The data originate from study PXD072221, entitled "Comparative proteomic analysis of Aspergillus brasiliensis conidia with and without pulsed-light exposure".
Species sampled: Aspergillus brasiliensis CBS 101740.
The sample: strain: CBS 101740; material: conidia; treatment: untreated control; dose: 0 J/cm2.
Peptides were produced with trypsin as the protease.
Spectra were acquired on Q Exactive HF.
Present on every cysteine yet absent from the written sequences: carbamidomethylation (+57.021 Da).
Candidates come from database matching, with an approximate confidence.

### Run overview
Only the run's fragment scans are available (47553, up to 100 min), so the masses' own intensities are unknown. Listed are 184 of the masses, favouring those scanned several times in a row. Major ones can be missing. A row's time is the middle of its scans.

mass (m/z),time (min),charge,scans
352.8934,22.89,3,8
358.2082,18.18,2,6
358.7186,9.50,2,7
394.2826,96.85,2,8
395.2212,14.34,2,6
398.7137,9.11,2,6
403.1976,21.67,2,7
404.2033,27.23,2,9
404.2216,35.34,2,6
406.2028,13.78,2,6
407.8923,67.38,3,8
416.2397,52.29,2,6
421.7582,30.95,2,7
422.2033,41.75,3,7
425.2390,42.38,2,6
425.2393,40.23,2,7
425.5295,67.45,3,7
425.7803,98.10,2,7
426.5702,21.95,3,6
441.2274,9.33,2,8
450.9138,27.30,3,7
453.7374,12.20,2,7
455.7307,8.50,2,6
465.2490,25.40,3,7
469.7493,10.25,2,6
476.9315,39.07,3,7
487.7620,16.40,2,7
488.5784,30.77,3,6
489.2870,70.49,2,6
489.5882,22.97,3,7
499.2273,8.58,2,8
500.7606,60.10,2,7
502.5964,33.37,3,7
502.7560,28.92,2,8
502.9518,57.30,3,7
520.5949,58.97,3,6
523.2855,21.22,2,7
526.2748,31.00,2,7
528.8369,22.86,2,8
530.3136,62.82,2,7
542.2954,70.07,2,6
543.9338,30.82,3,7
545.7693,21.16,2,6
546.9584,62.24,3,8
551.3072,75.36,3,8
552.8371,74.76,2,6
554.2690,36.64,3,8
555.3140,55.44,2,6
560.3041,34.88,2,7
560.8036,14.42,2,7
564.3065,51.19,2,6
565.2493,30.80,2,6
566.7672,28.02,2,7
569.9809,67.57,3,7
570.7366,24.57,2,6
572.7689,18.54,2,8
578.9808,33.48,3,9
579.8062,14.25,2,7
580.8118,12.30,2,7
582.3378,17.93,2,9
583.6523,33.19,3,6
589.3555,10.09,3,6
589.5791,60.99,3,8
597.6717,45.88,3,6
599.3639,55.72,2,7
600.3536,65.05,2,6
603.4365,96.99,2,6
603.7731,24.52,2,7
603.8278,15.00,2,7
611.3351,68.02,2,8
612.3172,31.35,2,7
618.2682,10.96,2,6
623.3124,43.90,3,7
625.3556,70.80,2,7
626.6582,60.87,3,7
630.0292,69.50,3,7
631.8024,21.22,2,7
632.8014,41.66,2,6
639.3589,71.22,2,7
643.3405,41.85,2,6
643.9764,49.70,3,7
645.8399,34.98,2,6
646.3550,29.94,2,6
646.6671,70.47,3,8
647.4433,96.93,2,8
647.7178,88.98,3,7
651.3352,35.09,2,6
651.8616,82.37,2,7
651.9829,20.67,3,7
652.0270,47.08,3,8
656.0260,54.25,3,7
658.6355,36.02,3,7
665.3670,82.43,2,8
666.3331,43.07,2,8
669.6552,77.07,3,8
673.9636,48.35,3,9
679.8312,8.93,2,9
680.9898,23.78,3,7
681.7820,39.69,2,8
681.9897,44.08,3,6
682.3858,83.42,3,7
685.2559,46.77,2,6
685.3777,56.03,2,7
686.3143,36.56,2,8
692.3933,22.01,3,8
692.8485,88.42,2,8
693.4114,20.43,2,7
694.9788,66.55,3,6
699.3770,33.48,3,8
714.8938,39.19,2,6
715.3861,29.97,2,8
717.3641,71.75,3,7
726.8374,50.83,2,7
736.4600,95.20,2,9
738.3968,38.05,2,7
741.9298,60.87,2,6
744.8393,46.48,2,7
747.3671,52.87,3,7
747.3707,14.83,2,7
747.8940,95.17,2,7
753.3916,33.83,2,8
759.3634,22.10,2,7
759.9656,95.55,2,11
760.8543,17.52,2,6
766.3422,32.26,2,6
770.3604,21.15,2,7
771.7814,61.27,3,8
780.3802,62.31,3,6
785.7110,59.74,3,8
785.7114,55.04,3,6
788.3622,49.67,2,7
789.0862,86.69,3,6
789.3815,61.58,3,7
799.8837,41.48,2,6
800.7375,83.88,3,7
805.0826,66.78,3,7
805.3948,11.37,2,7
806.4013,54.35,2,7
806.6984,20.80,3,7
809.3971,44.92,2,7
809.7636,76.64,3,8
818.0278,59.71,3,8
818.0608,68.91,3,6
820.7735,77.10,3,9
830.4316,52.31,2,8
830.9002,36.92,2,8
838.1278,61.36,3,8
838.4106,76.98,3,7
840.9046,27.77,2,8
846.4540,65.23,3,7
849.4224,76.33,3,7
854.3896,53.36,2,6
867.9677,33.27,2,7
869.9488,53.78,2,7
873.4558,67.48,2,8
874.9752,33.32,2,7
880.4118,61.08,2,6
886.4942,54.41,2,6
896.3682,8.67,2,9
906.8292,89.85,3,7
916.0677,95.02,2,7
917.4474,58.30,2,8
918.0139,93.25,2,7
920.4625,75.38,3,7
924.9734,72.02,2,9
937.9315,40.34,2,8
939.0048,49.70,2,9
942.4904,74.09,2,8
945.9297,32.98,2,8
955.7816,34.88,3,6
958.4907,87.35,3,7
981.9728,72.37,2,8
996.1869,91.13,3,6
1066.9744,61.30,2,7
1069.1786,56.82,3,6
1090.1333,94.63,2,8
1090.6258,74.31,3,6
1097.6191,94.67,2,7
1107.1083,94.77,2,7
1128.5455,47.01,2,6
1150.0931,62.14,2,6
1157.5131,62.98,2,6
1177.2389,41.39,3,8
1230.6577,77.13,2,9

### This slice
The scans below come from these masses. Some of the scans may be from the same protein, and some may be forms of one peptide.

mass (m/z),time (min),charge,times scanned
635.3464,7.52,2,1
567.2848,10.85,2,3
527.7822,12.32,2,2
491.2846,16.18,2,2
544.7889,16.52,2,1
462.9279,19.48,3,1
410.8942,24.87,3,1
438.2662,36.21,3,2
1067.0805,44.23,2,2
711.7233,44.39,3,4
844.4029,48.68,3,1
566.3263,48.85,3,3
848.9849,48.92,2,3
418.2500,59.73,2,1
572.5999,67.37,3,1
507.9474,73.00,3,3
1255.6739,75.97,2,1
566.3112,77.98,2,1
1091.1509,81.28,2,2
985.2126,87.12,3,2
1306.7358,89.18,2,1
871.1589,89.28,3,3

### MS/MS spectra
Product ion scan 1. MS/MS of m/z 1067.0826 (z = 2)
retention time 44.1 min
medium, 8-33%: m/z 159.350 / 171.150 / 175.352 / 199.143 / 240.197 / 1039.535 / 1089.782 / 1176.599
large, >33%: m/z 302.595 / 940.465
Peak annotations: {"171.150": "a2", "199.143": "b2", "940.465": "y8", "1039.535": "y9", "1176.599": "y10"}
Likeliest peptide: VVVATSSSLLHVPHTLESEK [low]
Source protein: 5-methyltetrahydropteroyltriglutamate--homocysteine S-methyltransferase (ASPBRDRAFT_31046, A0A1L9UI03), if the peptide is right

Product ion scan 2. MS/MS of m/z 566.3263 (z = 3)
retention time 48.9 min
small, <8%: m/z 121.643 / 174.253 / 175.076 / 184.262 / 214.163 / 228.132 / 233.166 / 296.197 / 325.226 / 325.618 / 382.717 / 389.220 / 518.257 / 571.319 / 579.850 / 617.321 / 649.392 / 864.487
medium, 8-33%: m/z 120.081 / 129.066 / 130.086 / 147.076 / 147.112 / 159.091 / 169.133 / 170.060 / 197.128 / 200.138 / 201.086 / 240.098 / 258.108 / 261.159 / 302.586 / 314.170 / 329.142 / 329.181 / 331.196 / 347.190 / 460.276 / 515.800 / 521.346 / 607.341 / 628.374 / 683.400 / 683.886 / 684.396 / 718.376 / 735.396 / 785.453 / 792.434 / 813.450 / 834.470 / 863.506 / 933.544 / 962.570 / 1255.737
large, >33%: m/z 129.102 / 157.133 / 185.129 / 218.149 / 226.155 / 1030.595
Peak annotations: {"120.081": "immonium F", "129.102": "y1-H2O", "130.086": "y1-NH3", "147.112": "y1", "157.133": "a2", "169.133": "int(PV-CO)", "185.129": "b2", "197.128": "int(PV)", "200.138": "y2-H2O", "201.086": "int(AE)", "218.149": "y2", "226.155": "int(PK)", "228.132": "int(VQ)", "233.166": "int(FL-CO)", "240.098": "int(EQ-H2O)", "258.108": "int(EQ)", "261.159": "int(FL)", "296.197": "int(PVV)", "314.170": "b3", "329.142": "int(AEQ)", "329.181": "y3-H2O", "347.190": "y3", "382.717": "b7(2+)", "389.220": "int(QFL)", "460.276": "y4", "515.800": "y9(2+)", "518.257": "int(QFLE)", "521.346": "int(PKPVV)", "571.319": "int(PVVQF)", "579.850": "y10(2+)", "607.341": "y5", "628.374": "y11(2+)", "683.400": "y12-H2O(2+)", "683.886": "y12-NH3(2+)", "718.376": "y6-NH3", "735.396": "y6", "792.434": "y14(2+)", "834.470": "y7", "863.506": "b8", "933.544": "y8", "962.570": "b9", "1030.595": "y9", "1255.737": "y11"}
Likeliest peptide: LAEQPKPVVQFLEAK [high]
Source protein: 5-methyltetrahydropteroyltriglutamate--homocysteine S-methyltransferase (ASPBRDRAFT_31046, A0A1L9UI03)

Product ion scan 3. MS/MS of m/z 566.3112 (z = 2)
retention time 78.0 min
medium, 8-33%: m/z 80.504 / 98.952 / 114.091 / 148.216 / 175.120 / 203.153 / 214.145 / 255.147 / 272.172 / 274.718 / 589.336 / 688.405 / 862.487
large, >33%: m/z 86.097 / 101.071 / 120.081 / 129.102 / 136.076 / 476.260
Peak annotations: {"86.097": "immonium L/I", "101.071": "immonium Q", "114.091": "a1", "120.081": "immonium F", "175.120": "y1", "255.147": "y2-NH3", "272.172": "y2", "476.260": "y4", "589.336": "y5", "688.405": "y6", "862.487": "y8"}
Likeliest peptide: [Acetyl]-VQSSVLGFPR [high]
Source protein: 5-methyltetrahydropteroyltriglutamate--homocysteine S-methyltransferase (ASPBRDRAFT_31046, A0A1L9UI03)

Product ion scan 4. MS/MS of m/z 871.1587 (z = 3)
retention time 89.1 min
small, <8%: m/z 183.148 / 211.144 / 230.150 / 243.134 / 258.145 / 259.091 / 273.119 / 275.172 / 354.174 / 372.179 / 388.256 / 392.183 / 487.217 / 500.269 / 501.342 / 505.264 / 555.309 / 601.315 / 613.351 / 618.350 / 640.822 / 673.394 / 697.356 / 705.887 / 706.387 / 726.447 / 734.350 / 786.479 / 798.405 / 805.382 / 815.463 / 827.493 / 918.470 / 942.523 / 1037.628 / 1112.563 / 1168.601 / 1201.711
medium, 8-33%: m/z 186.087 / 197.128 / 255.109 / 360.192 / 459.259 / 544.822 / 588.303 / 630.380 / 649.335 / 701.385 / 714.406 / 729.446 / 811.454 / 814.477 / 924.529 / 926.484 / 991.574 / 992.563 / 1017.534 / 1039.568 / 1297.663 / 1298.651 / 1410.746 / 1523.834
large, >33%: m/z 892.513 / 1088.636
Peak annotations: {"183.148": "int(PI-CO)", "186.087": "b2", "197.128": "int(PV)", "211.144": "int(PI)", "230.150": "int(TK)", "243.134": "int(IE)", "255.109": "b3-H2O", "258.145": "y2-NH3", "259.091": "int(EE)", "273.119": "b3", "275.172": "y2", "354.174": "b4-H2O", "360.192": "int(PVY)", "372.179": "int(IEE)", "388.256": "y3", "392.183": "int(YVE)", "459.259": "int(PVYV)", "487.217": "b5", "501.342": "y4", "505.264": "int(YVEL)", "544.822": "y9(2+)", "588.303": "int(PVYVE)", "613.351": "y5-NH3", "630.380": "y5", "640.822": "b12-NH3(2+)", "649.335": "b12(2+)", "697.356": "b7", "701.385": "int(PVYVEL)", "705.887": "b13(2+)", "706.387": "b13(2+)+i", "729.446": "y6", "798.405": "b8", "892.513": "y7", "926.484": "b9", "991.574": "y8", "1039.568": "b10", "1088.636": "y9", "1168.601": "b11", "1201.711": "y10", "1297.663": "b12", "1410.746": "b13", "1523.834": "b14"}
Likeliest peptide: GQSVDPITKIEELLPVYVELLQK [high]
Source protein: 5-methyltetrahydropteroyltriglutamate--homocysteine S-methyltransferase (ASPBRDRAFT_31046, A0A1L9UI03)
Apparently also in the isolation window: ISLADLIVLAGCAAVEK, charge 2, m/z 871.99; its peaks: b5 500.269, y7 734.350, y8 805.382, y9 918.470, y10 1017.534

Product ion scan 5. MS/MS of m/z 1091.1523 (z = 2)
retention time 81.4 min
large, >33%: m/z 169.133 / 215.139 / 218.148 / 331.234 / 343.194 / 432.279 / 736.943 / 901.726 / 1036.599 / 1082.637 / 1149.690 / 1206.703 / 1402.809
Peak annotations: {"215.139": "int(LT)", "218.148": "y2", "331.234": "y3", "432.279": "y4", "1036.599": "b10", "1082.637": "precursor-NH3(2+)", "1149.690": "b11", "1206.703": "b12", "1402.809": "b14"}
Likeliest peptide: EAGIVTRPVILGPVSFLTLAK [fairly high]
Source protein: 5-methyltetrahydropteroyltriglutamate--homocysteine S-methyltransferase (ASPBRDRAFT_31046, A0A1L9UI03)

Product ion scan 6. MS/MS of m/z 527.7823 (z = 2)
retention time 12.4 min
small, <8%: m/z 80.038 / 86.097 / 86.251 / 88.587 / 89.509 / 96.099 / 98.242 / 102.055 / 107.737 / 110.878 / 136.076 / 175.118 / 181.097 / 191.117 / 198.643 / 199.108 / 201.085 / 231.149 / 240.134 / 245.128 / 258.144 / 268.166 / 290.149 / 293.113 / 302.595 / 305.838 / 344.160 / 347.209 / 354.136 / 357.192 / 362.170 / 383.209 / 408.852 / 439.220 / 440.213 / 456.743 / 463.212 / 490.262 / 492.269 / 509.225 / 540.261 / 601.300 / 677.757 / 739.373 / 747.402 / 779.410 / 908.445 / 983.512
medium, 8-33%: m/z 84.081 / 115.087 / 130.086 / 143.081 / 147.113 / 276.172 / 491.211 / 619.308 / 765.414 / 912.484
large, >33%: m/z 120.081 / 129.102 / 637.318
Peak annotations: {"84.081": "immonium K-NH3", "102.055": "immonium E", "115.087": "a2", "120.081": "immonium F", "129.102": "y1-H2O", "130.086": "y1-NH3", "136.076": "immonium Y", "143.081": "b2", "147.113": "y1", "181.097": "int(PT-H2O)", "199.108": "int(PT)", "258.144": "y2-H2O", "276.172": "int(FK)", "290.149": "b3", "293.113": "int(YE)", "344.160": "int(PTY-H2O)", "347.209": "int(AFK)", "362.170": "int(PTY)", "383.209": "y6(2+)", "439.220": "y3", "456.743": "y7(2+)", "490.262": "int(KPTY)", "491.211": "int(PTYE)", "492.269": "y8(2+)", "540.261": "y4", "619.308": "y5-H2O", "637.318": "y5", "747.402": "y6-H2O", "765.414": "y6", "779.410": "b7", "908.445": "b8", "912.484": "y7", "983.512": "y8"}
Likeliest peptide: AAFKPTYEK [high]
Source protein: 5-methyltetrahydropteroyltriglutamate--homocysteine S-methyltransferase (ASPBRDRAFT_31046, A0A1L9UI03)

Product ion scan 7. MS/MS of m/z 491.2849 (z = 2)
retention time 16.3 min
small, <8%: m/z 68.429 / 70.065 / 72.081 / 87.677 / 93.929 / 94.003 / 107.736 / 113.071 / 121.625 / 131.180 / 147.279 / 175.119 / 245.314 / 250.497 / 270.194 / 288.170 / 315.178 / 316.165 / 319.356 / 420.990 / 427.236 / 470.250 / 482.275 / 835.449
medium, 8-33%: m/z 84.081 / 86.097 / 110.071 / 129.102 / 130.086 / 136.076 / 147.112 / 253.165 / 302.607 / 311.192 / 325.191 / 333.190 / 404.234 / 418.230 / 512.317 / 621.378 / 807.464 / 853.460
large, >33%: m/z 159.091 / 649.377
Peak annotations: {"84.081": "immonium K-NH3", "86.097": "immonium L/I", "110.071": "immonium H", "129.102": "y1-H2O", "130.086": "y1-NH3", "147.112": "y1", "159.091": "immonium W", "253.165": "b2-NH3", "270.194": "b2", "315.178": "y2-H2O", "316.165": "y2-NH3", "325.191": "b5(2+)", "333.190": "y2", "418.230": "b6(2+)", "470.250": "y3", "482.275": "precursor-H2O(2+)", "512.317": "b4", "621.378": "a5", "649.377": "b5", "807.464": "a6", "835.449": "b6"}
Likeliest peptide: LRLEHWK [fairly high]
Source protein: 5-methyltetrahydropteroyltriglutamate--homocysteine S-methyltransferase (ASPBRDRAFT_31046, A0A1L9UI03)

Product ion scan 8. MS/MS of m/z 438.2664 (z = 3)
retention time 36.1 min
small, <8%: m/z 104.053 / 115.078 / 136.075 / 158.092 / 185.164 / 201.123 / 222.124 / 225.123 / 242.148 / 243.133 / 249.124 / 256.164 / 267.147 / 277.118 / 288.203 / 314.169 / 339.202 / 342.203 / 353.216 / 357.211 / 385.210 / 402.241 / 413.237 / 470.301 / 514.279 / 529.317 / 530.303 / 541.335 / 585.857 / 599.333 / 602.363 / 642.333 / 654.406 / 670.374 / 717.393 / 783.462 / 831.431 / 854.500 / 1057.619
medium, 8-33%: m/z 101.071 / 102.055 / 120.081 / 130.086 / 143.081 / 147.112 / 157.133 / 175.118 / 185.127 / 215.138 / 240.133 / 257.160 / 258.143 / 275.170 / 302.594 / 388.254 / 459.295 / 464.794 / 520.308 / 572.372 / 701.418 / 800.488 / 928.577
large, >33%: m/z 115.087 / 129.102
Peak annotations: {"101.071": "immonium Q", "102.055": "immonium E", "115.087": "a2", "129.102": "y1-H2O", "130.086": "y1-NH3", "143.081": "b2", "147.112": "y1", "157.133": "int(AI-CO)", "185.127": "int(AI)", "215.138": "int(IE-CO)", "225.123": "int(IE-H2O)", "242.148": "int(IQ)", "243.133": "int(IE)", "256.164": "b3", "257.160": "b5(2+)", "258.143": "y2-NH3", "275.170": "y2", "314.169": "int(AIE)", "342.203": "y6-H2O(2+)", "357.211": "a4", "385.210": "b4", "388.254": "y3", "413.237": "int(VELA)", "459.295": "y4", "464.794": "y8(2+)", "520.308": "y9-H2O(2+)", "529.317": "y9(2+)", "572.372": "y5", "585.857": "y10(2+)", "701.418": "y6", "783.462": "y7-NH3", "800.488": "y7", "854.500": "b8", "928.577": "y8", "1057.619": "y9"}
Likeliest peptide: AAIEKVELAIQK [high]
Source protein: 5-methyltetrahydropteroyltriglutamate--homocysteine S-methyltransferase (ASPBRDRAFT_31046, A0A1L9UI03)

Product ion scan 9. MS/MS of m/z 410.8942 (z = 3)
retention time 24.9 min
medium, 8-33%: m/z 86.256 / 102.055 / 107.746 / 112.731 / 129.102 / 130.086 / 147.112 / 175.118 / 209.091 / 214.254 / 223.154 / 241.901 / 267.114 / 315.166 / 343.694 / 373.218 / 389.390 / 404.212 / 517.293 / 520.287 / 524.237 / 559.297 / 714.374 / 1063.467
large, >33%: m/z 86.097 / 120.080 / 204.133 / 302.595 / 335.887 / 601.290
Peak annotations: {"86.097": "immonium L/I", "102.055": "immonium E", "129.102": "y1-H2O", "130.086": "y1-NH3", "147.112": "y1", "204.133": "y2", "315.166": "y3-H2O", "404.212": "y4", "517.293": "y5", "559.297": "y10(2+)", "601.290": "b5", "714.374": "b6"}
Likeliest peptide: ISRDELLAEGK [high]
Source protein: 5-methyltetrahydropteroyltriglutamate--homocysteine S-methyltransferase (ASPBRDRAFT_31046, A0A1L9UI03)

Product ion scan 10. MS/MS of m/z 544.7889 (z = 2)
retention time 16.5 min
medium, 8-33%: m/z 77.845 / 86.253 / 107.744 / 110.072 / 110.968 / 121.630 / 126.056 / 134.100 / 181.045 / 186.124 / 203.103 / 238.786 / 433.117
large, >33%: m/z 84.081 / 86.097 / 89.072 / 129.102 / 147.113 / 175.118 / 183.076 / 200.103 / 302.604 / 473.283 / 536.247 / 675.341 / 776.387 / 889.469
Peak annotations: {"86.097": "immonium L/I", "175.118": "y1", "183.076": "b2-NH3", "200.103": "b2", "473.283": "y4", "675.341": "y6", "776.387": "y7", "889.469": "y8"}
Likeliest peptide: AQLTSDVQAR [high]
Source protein: Vacuolar protein sorting-associated protein (ASPBRDRAFT_196577, A0A1L9UHF8)

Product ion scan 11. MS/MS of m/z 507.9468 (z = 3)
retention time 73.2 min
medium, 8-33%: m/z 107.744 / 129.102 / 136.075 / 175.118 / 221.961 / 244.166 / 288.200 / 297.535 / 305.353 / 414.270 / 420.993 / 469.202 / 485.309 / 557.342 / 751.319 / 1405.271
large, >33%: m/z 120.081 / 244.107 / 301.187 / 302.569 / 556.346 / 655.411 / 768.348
Peak annotations: {"129.102": "y1-H2O", "244.166": "y2", "301.187": "y3", "414.270": "y4", "469.202": "b4", "485.309": "y5", "556.346": "y6", "655.411": "y7", "751.319": "b7-NH3", "768.348": "b7"}
Likeliest peptide: NPEQLDAVVAALGPK [high]
Source protein: 5-methyltetrahydropteroyltriglutamate--homocysteine S-methyltransferase (ASPBRDRAFT_31046, A0A1L9UI03)

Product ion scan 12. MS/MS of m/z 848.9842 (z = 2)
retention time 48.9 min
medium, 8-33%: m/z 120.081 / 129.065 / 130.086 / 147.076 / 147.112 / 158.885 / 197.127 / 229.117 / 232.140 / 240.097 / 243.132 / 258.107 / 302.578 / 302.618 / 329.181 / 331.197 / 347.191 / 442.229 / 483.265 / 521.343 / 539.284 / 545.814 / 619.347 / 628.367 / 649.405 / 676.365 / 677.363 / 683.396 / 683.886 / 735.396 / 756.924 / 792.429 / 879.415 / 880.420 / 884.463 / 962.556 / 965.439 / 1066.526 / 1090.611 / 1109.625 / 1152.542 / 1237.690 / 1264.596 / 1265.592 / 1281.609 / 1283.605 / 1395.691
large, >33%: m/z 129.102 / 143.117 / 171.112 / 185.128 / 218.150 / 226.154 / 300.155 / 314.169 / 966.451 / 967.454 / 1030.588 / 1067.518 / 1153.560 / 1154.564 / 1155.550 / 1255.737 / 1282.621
The same neutral mass as scan 2, at another charge and at about the same time. Recurring here: scan 2's y1, y2, y3, y6, y9, y11, y11(2+) and y14(2+).
Peak annotations: {"120.081": "immonium F", "129.102": "y1-H2O", "130.086": "y1-NH3", "147.112": "y1", "185.128": "b2", "218.150": "y2", "314.169": "b3", "329.181": "y3-H2O", "347.191": "y3", "442.229": "b4", "521.343": "int(PKPVV)", "539.284": "b5", "545.814": "b10(2+)", "619.347": "b11(2+)", "628.367": "y11(2+)", "649.405": "int(PKPVVQ)", "683.396": "y12-H2O(2+)", "683.886": "y12-NH3(2+)", "735.396": "y6", "756.924": "y13(2+)", "792.429": "y14(2+)", "962.556": "b9", "1030.588": "y9", "1090.611": "b10", "1237.690": "b11", "1255.737": "y11"}
Likeliest peptide: LAEQPKPVVQFLEAK [high]
Source protein: 5-methyltetrahydropteroyltriglutamate--homocysteine S-methyltransferase (ASPBRDRAFT_31046, A0A1L9UI03)

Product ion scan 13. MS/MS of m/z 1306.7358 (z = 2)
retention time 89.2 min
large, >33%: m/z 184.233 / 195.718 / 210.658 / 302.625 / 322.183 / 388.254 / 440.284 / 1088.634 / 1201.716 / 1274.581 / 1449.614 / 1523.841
Peak annotations: {"388.254": "y3", "440.284": "int(PITK)", "1088.634": "y9", "1201.716": "y10", "1523.841": "b14"}
Likeliest peptide: GQSVDPITKIEELLPVYVELLQK picked at isotope +1 [low]
Source protein: 5-methyltetrahydropteroyltriglutamate--homocysteine S-methyltransferase (ASPBRDRAFT_31046, A0A1L9UI03), if the peptide is right

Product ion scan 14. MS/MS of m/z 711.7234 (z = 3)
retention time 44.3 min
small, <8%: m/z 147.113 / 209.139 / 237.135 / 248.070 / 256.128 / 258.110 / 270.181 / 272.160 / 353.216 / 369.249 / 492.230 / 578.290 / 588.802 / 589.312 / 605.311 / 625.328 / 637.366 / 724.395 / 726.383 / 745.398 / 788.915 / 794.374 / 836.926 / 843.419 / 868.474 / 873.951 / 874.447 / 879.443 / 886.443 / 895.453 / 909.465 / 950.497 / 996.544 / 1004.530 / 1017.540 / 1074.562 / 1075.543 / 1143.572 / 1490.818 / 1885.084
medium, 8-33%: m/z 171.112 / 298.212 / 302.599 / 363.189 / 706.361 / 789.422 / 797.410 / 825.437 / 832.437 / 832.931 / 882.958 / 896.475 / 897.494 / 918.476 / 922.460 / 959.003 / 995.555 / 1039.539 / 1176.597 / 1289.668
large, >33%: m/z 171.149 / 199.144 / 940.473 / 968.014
Peak annotations: {"147.113": "y1", "171.112": "int(VA)", "171.149": "a2", "199.144": "b2", "209.139": "int(HV-CO)", "237.135": "int(HV)", "270.181": "int(VVA)", "272.160": "int(VAT)", "298.212": "b3", "363.189": "y3", "369.249": "b4", "492.230": "y4", "578.290": "int(PHTLE)", "588.802": "y10(2+)", "605.311": "y5", "706.361": "y6", "745.398": "y13(2+)", "788.915": "y14(2+)", "789.422": "y14(2+)+i", "832.437": "y15(2+)", "843.419": "y7", "873.951": "y16-H2O(2+)", "874.447": "y16-NH3(2+)", "882.958": "y16(2+)", "909.465": "y17-H2O(2+)", "918.476": "y17(2+)", "922.460": "y8-H2O", "940.473": "y8", "959.003": "y18-H2O(2+)", "968.014": "y18(2+)", "1017.540": "y19(2+)", "1039.539": "y9", "1176.597": "y10"}
Likeliest peptide: VVVATSSSLLHVPHTLESEK [high]
Source protein: 5-methyltetrahydropteroyltriglutamate--homocysteine S-methyltransferase (ASPBRDRAFT_31046, A0A1L9UI03)

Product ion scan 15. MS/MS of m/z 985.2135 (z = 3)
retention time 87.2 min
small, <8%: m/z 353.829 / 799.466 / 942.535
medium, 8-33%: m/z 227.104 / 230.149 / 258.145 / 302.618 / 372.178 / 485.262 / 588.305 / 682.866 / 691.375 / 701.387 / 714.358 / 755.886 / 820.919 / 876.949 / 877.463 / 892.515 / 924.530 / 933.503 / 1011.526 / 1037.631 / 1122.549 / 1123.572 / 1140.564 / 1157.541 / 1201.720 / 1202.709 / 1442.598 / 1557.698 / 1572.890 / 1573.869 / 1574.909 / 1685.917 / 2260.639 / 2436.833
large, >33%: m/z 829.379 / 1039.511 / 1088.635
Compared with scan 4, the neutral mass is about 342.16 Da heavier. Shared peaks include that scan's y7, y9 and y10. Moved by the same mass: that scan's b5 to 829.379 (b8 here), b7 to 1039.511 (b10 here), b8 to 1140.564 (b11 here).
Peak annotations: {"230.149": "int(TK)", "258.145": "y2-NH3", "372.178": "int(IEE)", "485.262": "int(IEEL)", "588.305": "int(PVYVE)", "682.866": "b13-NH3(2+)", "691.375": "b13(2+)", "701.387": "int(PVYVEL)", "714.358": "b7", "829.379": "b8", "892.515": "y7", "933.503": "b17(2+)", "1011.526": "a10", "1039.511": "b10", "1088.635": "y9", "1122.549": "b11-H2O", "1140.564": "b11", "1201.720": "y10", "1572.890": "y13"}
Likeliest peptide: ADRGQSVDPITKIEELLPVYVELLQK [fairly high]
Source protein: 5-methyltetrahydropteroyltriglutamate--homocysteine S-methyltransferase (ASPBRDRAFT_31046, A0A1L9UI03)

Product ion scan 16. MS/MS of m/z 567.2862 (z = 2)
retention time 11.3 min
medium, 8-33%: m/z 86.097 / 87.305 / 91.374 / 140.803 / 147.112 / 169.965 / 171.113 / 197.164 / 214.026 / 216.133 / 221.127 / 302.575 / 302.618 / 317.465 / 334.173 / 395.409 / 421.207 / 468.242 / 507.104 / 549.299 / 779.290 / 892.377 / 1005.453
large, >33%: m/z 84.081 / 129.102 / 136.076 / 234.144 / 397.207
Peak annotations: {"84.081": "immonium K-NH3", "86.097": "immonium L/I", "129.102": "y1-H2O", "136.076": "immonium Y", "147.112": "y1", "216.133": "y2-H2O", "234.144": "y2", "397.207": "y3", "1005.453": "y8"}
Likeliest peptide: KNM[Oxidation]ISFYSK [fairly high]
Source protein: NWD NACHT-NTPase N-terminal domain-containing protein (ASPBRDRAFT_105584, A0A1L9UEX8)

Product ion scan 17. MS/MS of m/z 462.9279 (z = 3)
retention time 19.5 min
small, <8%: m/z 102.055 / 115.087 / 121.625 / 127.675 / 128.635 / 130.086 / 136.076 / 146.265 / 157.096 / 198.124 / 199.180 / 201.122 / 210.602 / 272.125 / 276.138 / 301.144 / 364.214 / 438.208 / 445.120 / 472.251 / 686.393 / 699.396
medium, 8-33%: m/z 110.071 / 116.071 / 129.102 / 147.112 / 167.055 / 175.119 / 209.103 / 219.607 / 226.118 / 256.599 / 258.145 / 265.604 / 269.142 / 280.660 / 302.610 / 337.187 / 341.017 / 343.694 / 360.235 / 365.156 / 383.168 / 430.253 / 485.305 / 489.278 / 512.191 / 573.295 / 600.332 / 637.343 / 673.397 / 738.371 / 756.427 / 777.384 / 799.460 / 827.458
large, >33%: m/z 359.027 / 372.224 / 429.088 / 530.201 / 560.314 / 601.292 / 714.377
Against scan 9, this peptide measures about 156.10 Da heavier. The peaks in common include that scan's b5 and b6. Moved by the same mass, divided by the ion's charge: that scan's y2 to 360.235 (y3 here), y4 to 560.314 (y5 here), y5 to 673.397 (y6 here), y10(2+) to 637.343 (y11(2+) here).
Peak annotations: {"102.055": "immonium E", "175.119": "y1", "201.122": "b2", "280.660": "y5(2+)", "360.235": "y3", "472.251": "b4", "489.278": "y4", "560.314": "y5", "573.295": "a5", "601.292": "b5", "637.343": "y11(2+)", "673.397": "y6", "714.377": "b6", "799.460": "a7", "827.458": "b7"}
Likeliest peptide: ISRDELLAEGKR [high]
Source protein: 5-methyltetrahydropteroyltriglutamate--homocysteine S-methyltransferase (ASPBRDRAFT_31046, A0A1L9UI03)
Apparently also in the isolation window: AHSSM[Oxidation]VGVDLPQK, charge 3, m/z 462.23; its peaks: y1 147.112, b2 209.103, y3 372.224, b4 383.168, y4 485.305, b5 530.201, y5 600.332, y7 756.427

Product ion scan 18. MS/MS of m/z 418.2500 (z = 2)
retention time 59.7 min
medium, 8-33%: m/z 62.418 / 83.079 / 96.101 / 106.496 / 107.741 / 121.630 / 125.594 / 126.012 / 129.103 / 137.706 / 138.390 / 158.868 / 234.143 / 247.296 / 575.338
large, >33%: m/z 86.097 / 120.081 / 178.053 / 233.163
Peak annotations: {"86.097": "immonium L/I", "120.081": "immonium F", "129.103": "y1-H2O", "233.163": "a2", "234.143": "y2", "575.338": "y5"}
Likeliest peptide: FLLDLSK [medium]
Source protein: Vacuolar protein sorting-associated protein (ASPBRDRAFT_196577, A0A1L9UHF8), if the peptide is right

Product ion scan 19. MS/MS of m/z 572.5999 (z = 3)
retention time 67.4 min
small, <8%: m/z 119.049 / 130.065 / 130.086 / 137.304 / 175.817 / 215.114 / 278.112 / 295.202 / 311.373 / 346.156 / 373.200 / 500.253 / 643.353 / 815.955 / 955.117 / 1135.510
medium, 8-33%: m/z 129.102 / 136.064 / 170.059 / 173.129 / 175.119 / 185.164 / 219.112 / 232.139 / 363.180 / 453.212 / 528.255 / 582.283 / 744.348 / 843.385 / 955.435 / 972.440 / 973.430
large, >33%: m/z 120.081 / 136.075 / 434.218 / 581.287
Peak annotations: {"120.081": "immonium F", "136.075": "immonium Y", "175.119": "y1", "215.114": "y2-NH3", "219.112": "int(FA)", "232.139": "y2", "278.112": "b2", "346.156": "y3-NH3", "363.180": "y3", "434.218": "y4", "528.255": "b4", "581.287": "y5", "744.348": "y6", "972.440": "b8", "1135.510": "b9"}
Likeliest peptide: YNLHSLDEYFAMGR [high]
Source protein: 5-methyltetrahydropteroyltriglutamate--homocysteine S-methyltransferase (ASPBRDRAFT_31046, A0A1L9UI03)

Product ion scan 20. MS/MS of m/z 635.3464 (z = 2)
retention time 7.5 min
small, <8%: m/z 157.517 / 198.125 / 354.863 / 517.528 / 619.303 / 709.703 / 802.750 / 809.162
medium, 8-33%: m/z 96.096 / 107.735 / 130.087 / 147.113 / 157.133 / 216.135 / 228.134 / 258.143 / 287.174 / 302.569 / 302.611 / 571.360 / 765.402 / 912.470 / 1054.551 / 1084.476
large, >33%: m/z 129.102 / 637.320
Relative to scan 6, this peptide measures about 215.13 Da heavier. Recurring here: that scan's y1, y5, y6 and y7.
Peak annotations: {"129.102": "y1-H2O", "130.087": "y1-NH3", "147.113": "y1", "198.125": "b2-H2O", "216.135": "b2", "258.143": "y2-H2O", "287.174": "b3", "619.303": "y5-H2O", "637.320": "y5", "765.402": "y6", "912.470": "y7", "1054.551": "y9"}
Likeliest peptide: SKAAFKPTYEK [high]
Source protein: 5-methyltetrahydropteroyltriglutamate--homocysteine S-methyltransferase (ASPBRDRAFT_31046, A0A1L9UI03)

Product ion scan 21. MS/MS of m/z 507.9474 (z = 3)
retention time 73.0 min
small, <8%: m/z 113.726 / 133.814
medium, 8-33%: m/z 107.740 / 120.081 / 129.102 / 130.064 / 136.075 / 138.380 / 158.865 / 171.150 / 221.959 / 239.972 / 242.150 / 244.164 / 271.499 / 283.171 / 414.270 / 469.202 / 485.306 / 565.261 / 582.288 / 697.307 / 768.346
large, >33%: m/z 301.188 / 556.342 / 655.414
Same precursor as scan 11 and at about the same time. Shared peaks include scan 11's b4, b7, y2, y3, y4, y5, y6 and y7.
Peak annotations: {"129.102": "y1-H2O", "242.150": "int(QL)", "244.164": "y2", "301.188": "y3", "414.270": "y4", "469.202": "b4", "485.306": "y5", "556.342": "y6", "565.261": "b5-NH3", "582.288": "b5", "655.414": "y7", "697.307": "b6", "768.346": "b7"}
Likeliest peptide: NPEQLDAVVAALGPK [high]
Source protein: 5-methyltetrahydropteroyltriglutamate--homocysteine S-methyltransferase (ASPBRDRAFT_31046, A0A1L9UI03)

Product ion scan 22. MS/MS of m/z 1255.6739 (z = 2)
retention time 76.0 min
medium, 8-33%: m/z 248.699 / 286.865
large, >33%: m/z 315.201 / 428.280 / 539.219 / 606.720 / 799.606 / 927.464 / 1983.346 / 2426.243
Peak annotations: {"315.201": "y3", "428.280": "y4", "927.464": "b9"}
Likeliest peptide: LKEAGAEEVQIDEPVLVFDLPAK [low]
Source protein: 5-methyltetrahydropteroyltriglutamate--homocysteine S-methyltransferase (ASPBRDRAFT_31046, A0A1L9UI03), if the peptide is right

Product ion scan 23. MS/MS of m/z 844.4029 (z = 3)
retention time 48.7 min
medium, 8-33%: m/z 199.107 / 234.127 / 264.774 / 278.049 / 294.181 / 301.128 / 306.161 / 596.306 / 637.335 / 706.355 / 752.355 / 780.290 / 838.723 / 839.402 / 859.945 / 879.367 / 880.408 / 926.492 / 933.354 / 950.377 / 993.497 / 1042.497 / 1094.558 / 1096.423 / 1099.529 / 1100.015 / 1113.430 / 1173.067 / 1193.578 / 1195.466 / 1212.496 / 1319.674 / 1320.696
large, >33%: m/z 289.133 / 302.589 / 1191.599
Peak annotations: {"199.107": "int(PT)", "294.181": "y2", "301.128": "int(YH)", "306.161": "a2", "596.306": "y10(2+)", "637.335": "y5", "752.355": "y6", "838.723": "precursor-NH3(3+)", "859.945": "y14(2+)", "880.408": "y7", "933.354": "b7-NH3", "950.377": "b7", "993.497": "y8", "1094.558": "y9", "1096.423": "b8-NH3", "1099.529": "y18(2+)", "1113.430": "b8", "1173.067": "y19(2+)", "1191.599": "y10", "1195.466": "b9-NH3", "1212.496": "b9", "1319.674": "y11"}
Likeliest peptide: WFDSNYHYVKPTLQDNQTFK [high]
Source protein: 5-methyltetrahydropteroyltriglutamate--homocysteine S-methyltransferase (ASPBRDRAFT_31046, A0A1L9UI03)

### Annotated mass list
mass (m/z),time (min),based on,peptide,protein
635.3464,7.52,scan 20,SKAAFKPTYEK,5-methyltetrahydropteroyltriglutamate--homocysteine S-methyltransferase (A0A1L9UI03)
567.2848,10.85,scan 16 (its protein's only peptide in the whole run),KNM[Oxidation]ISFYSK,NWD NACHT-NTPase N-terminal domain-containing protein (A0A1L9UEX8) (rests on one peptide)
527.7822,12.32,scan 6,AAFKPTYEK,5-methyltetrahydropteroyltriglutamate--homocysteine S-methyltransferase (A0A1L9UI03)
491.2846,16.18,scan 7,LRLEHWK,5-methyltetrahydropteroyltriglutamate--homocysteine S-methyltransferase (A0A1L9UI03)
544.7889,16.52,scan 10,AQLTSDVQAR,Vacuolar protein sorting-associated protein (A0A1L9UHF8)
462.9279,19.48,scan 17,ISRDELLAEGKR,5-methyltetrahydropteroyltriglutamate--homocysteine S-methyltransferase (A0A1L9UI03)
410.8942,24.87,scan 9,ISRDELLAEGK,5-methyltetrahydropteroyltriglutamate--homocysteine S-methyltransferase (A0A1L9UI03)
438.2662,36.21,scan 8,AAIEKVELAIQK,5-methyltetrahydropteroyltriglutamate--homocysteine S-methyltransferase (A0A1L9UI03)
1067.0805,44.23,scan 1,VVVATSSSLLHVPHTLESEK (uncertain),"5-methyltetrahydropteroyltriglutamate--homocysteine S-methyltransferase (A0A1L9UI03), if the peptide is right"
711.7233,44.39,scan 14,VVVATSSSLLHVPHTLESEK,5-methyltetrahydropteroyltriglutamate--homocysteine S-methyltransferase (A0A1L9UI03)
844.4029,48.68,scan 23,WFDSNYHYVKPTLQDNQTFK,5-methyltetrahydropteroyltriglutamate--homocysteine S-methyltransferase (A0A1L9UI03)
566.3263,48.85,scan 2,LAEQPKPVVQFLEAK,5-methyltetrahydropteroyltriglutamate--homocysteine S-methyltransferase (A0A1L9UI03)
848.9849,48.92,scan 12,LAEQPKPVVQFLEAK,5-methyltetrahydropteroyltriglutamate--homocysteine S-methyltransferase (A0A1L9UI03)
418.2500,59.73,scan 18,FLLDLSK (uncertain),"Vacuolar protein sorting-associated protein (A0A1L9UHF8), if the peptide is right"
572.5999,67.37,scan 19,YNLHSLDEYFAMGR,5-methyltetrahydropteroyltriglutamate--homocysteine S-methyltransferase (A0A1L9UI03)
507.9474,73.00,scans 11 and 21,NPEQLDAVVAALGPK,5-methyltetrahydropteroyltriglutamate--homocysteine S-methyltransferase (A0A1L9UI03)
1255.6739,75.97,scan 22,LKEAGAEEVQIDEPVLVFDLPAK (uncertain),"5-methyltetrahydropteroyltriglutamate--homocysteine S-methyltransferase (A0A1L9UI03), if the peptide is right"
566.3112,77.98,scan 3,[Acetyl]-VQSSVLGFPR,5-methyltetrahydropteroyltriglutamate--homocysteine S-methyltransferase (A0A1L9UI03)
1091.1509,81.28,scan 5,EAGIVTRPVILGPVSFLTLAK,5-methyltetrahydropteroyltriglutamate--homocysteine S-methyltransferase (A0A1L9UI03)
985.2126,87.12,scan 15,ADRGQSVDPITKIEELLPVYVELLQK,5-methyltetrahydropteroyltriglutamate--homocysteine S-methyltransferase (A0A1L9UI03)
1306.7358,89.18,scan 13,GQSVDPITKIEELLPVYVELLQK picked at isotope +1 (uncertain),"5-methyltetrahydropteroyltriglutamate--homocysteine S-methyltransferase (A0A1L9UI03), if the peptide is right"
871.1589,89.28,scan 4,GQSVDPITKIEELLPVYVELLQK,5-methyltetrahydropteroyltriglutamate--homocysteine S-methyltransferase (A0A1L9UI03)

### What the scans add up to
- Scans 2, 3, 4, 5, 6, 7, 8, 9, 11, 12, 14, 15, 17, 19, 20, 21 and 23: 15 peptides of 5-methyltetrahydropteroyltriglutamate--homocysteine S-methyltransferase (ASPBRDRAFT_31046, A0A1L9UI03). These scans cover residues 2-11, 30-48, 86-99, 122-203, 227-237, 280-294, 314-325 and 331-350 of its 774 residues. Scans 1, 13 and 22 may belong here too.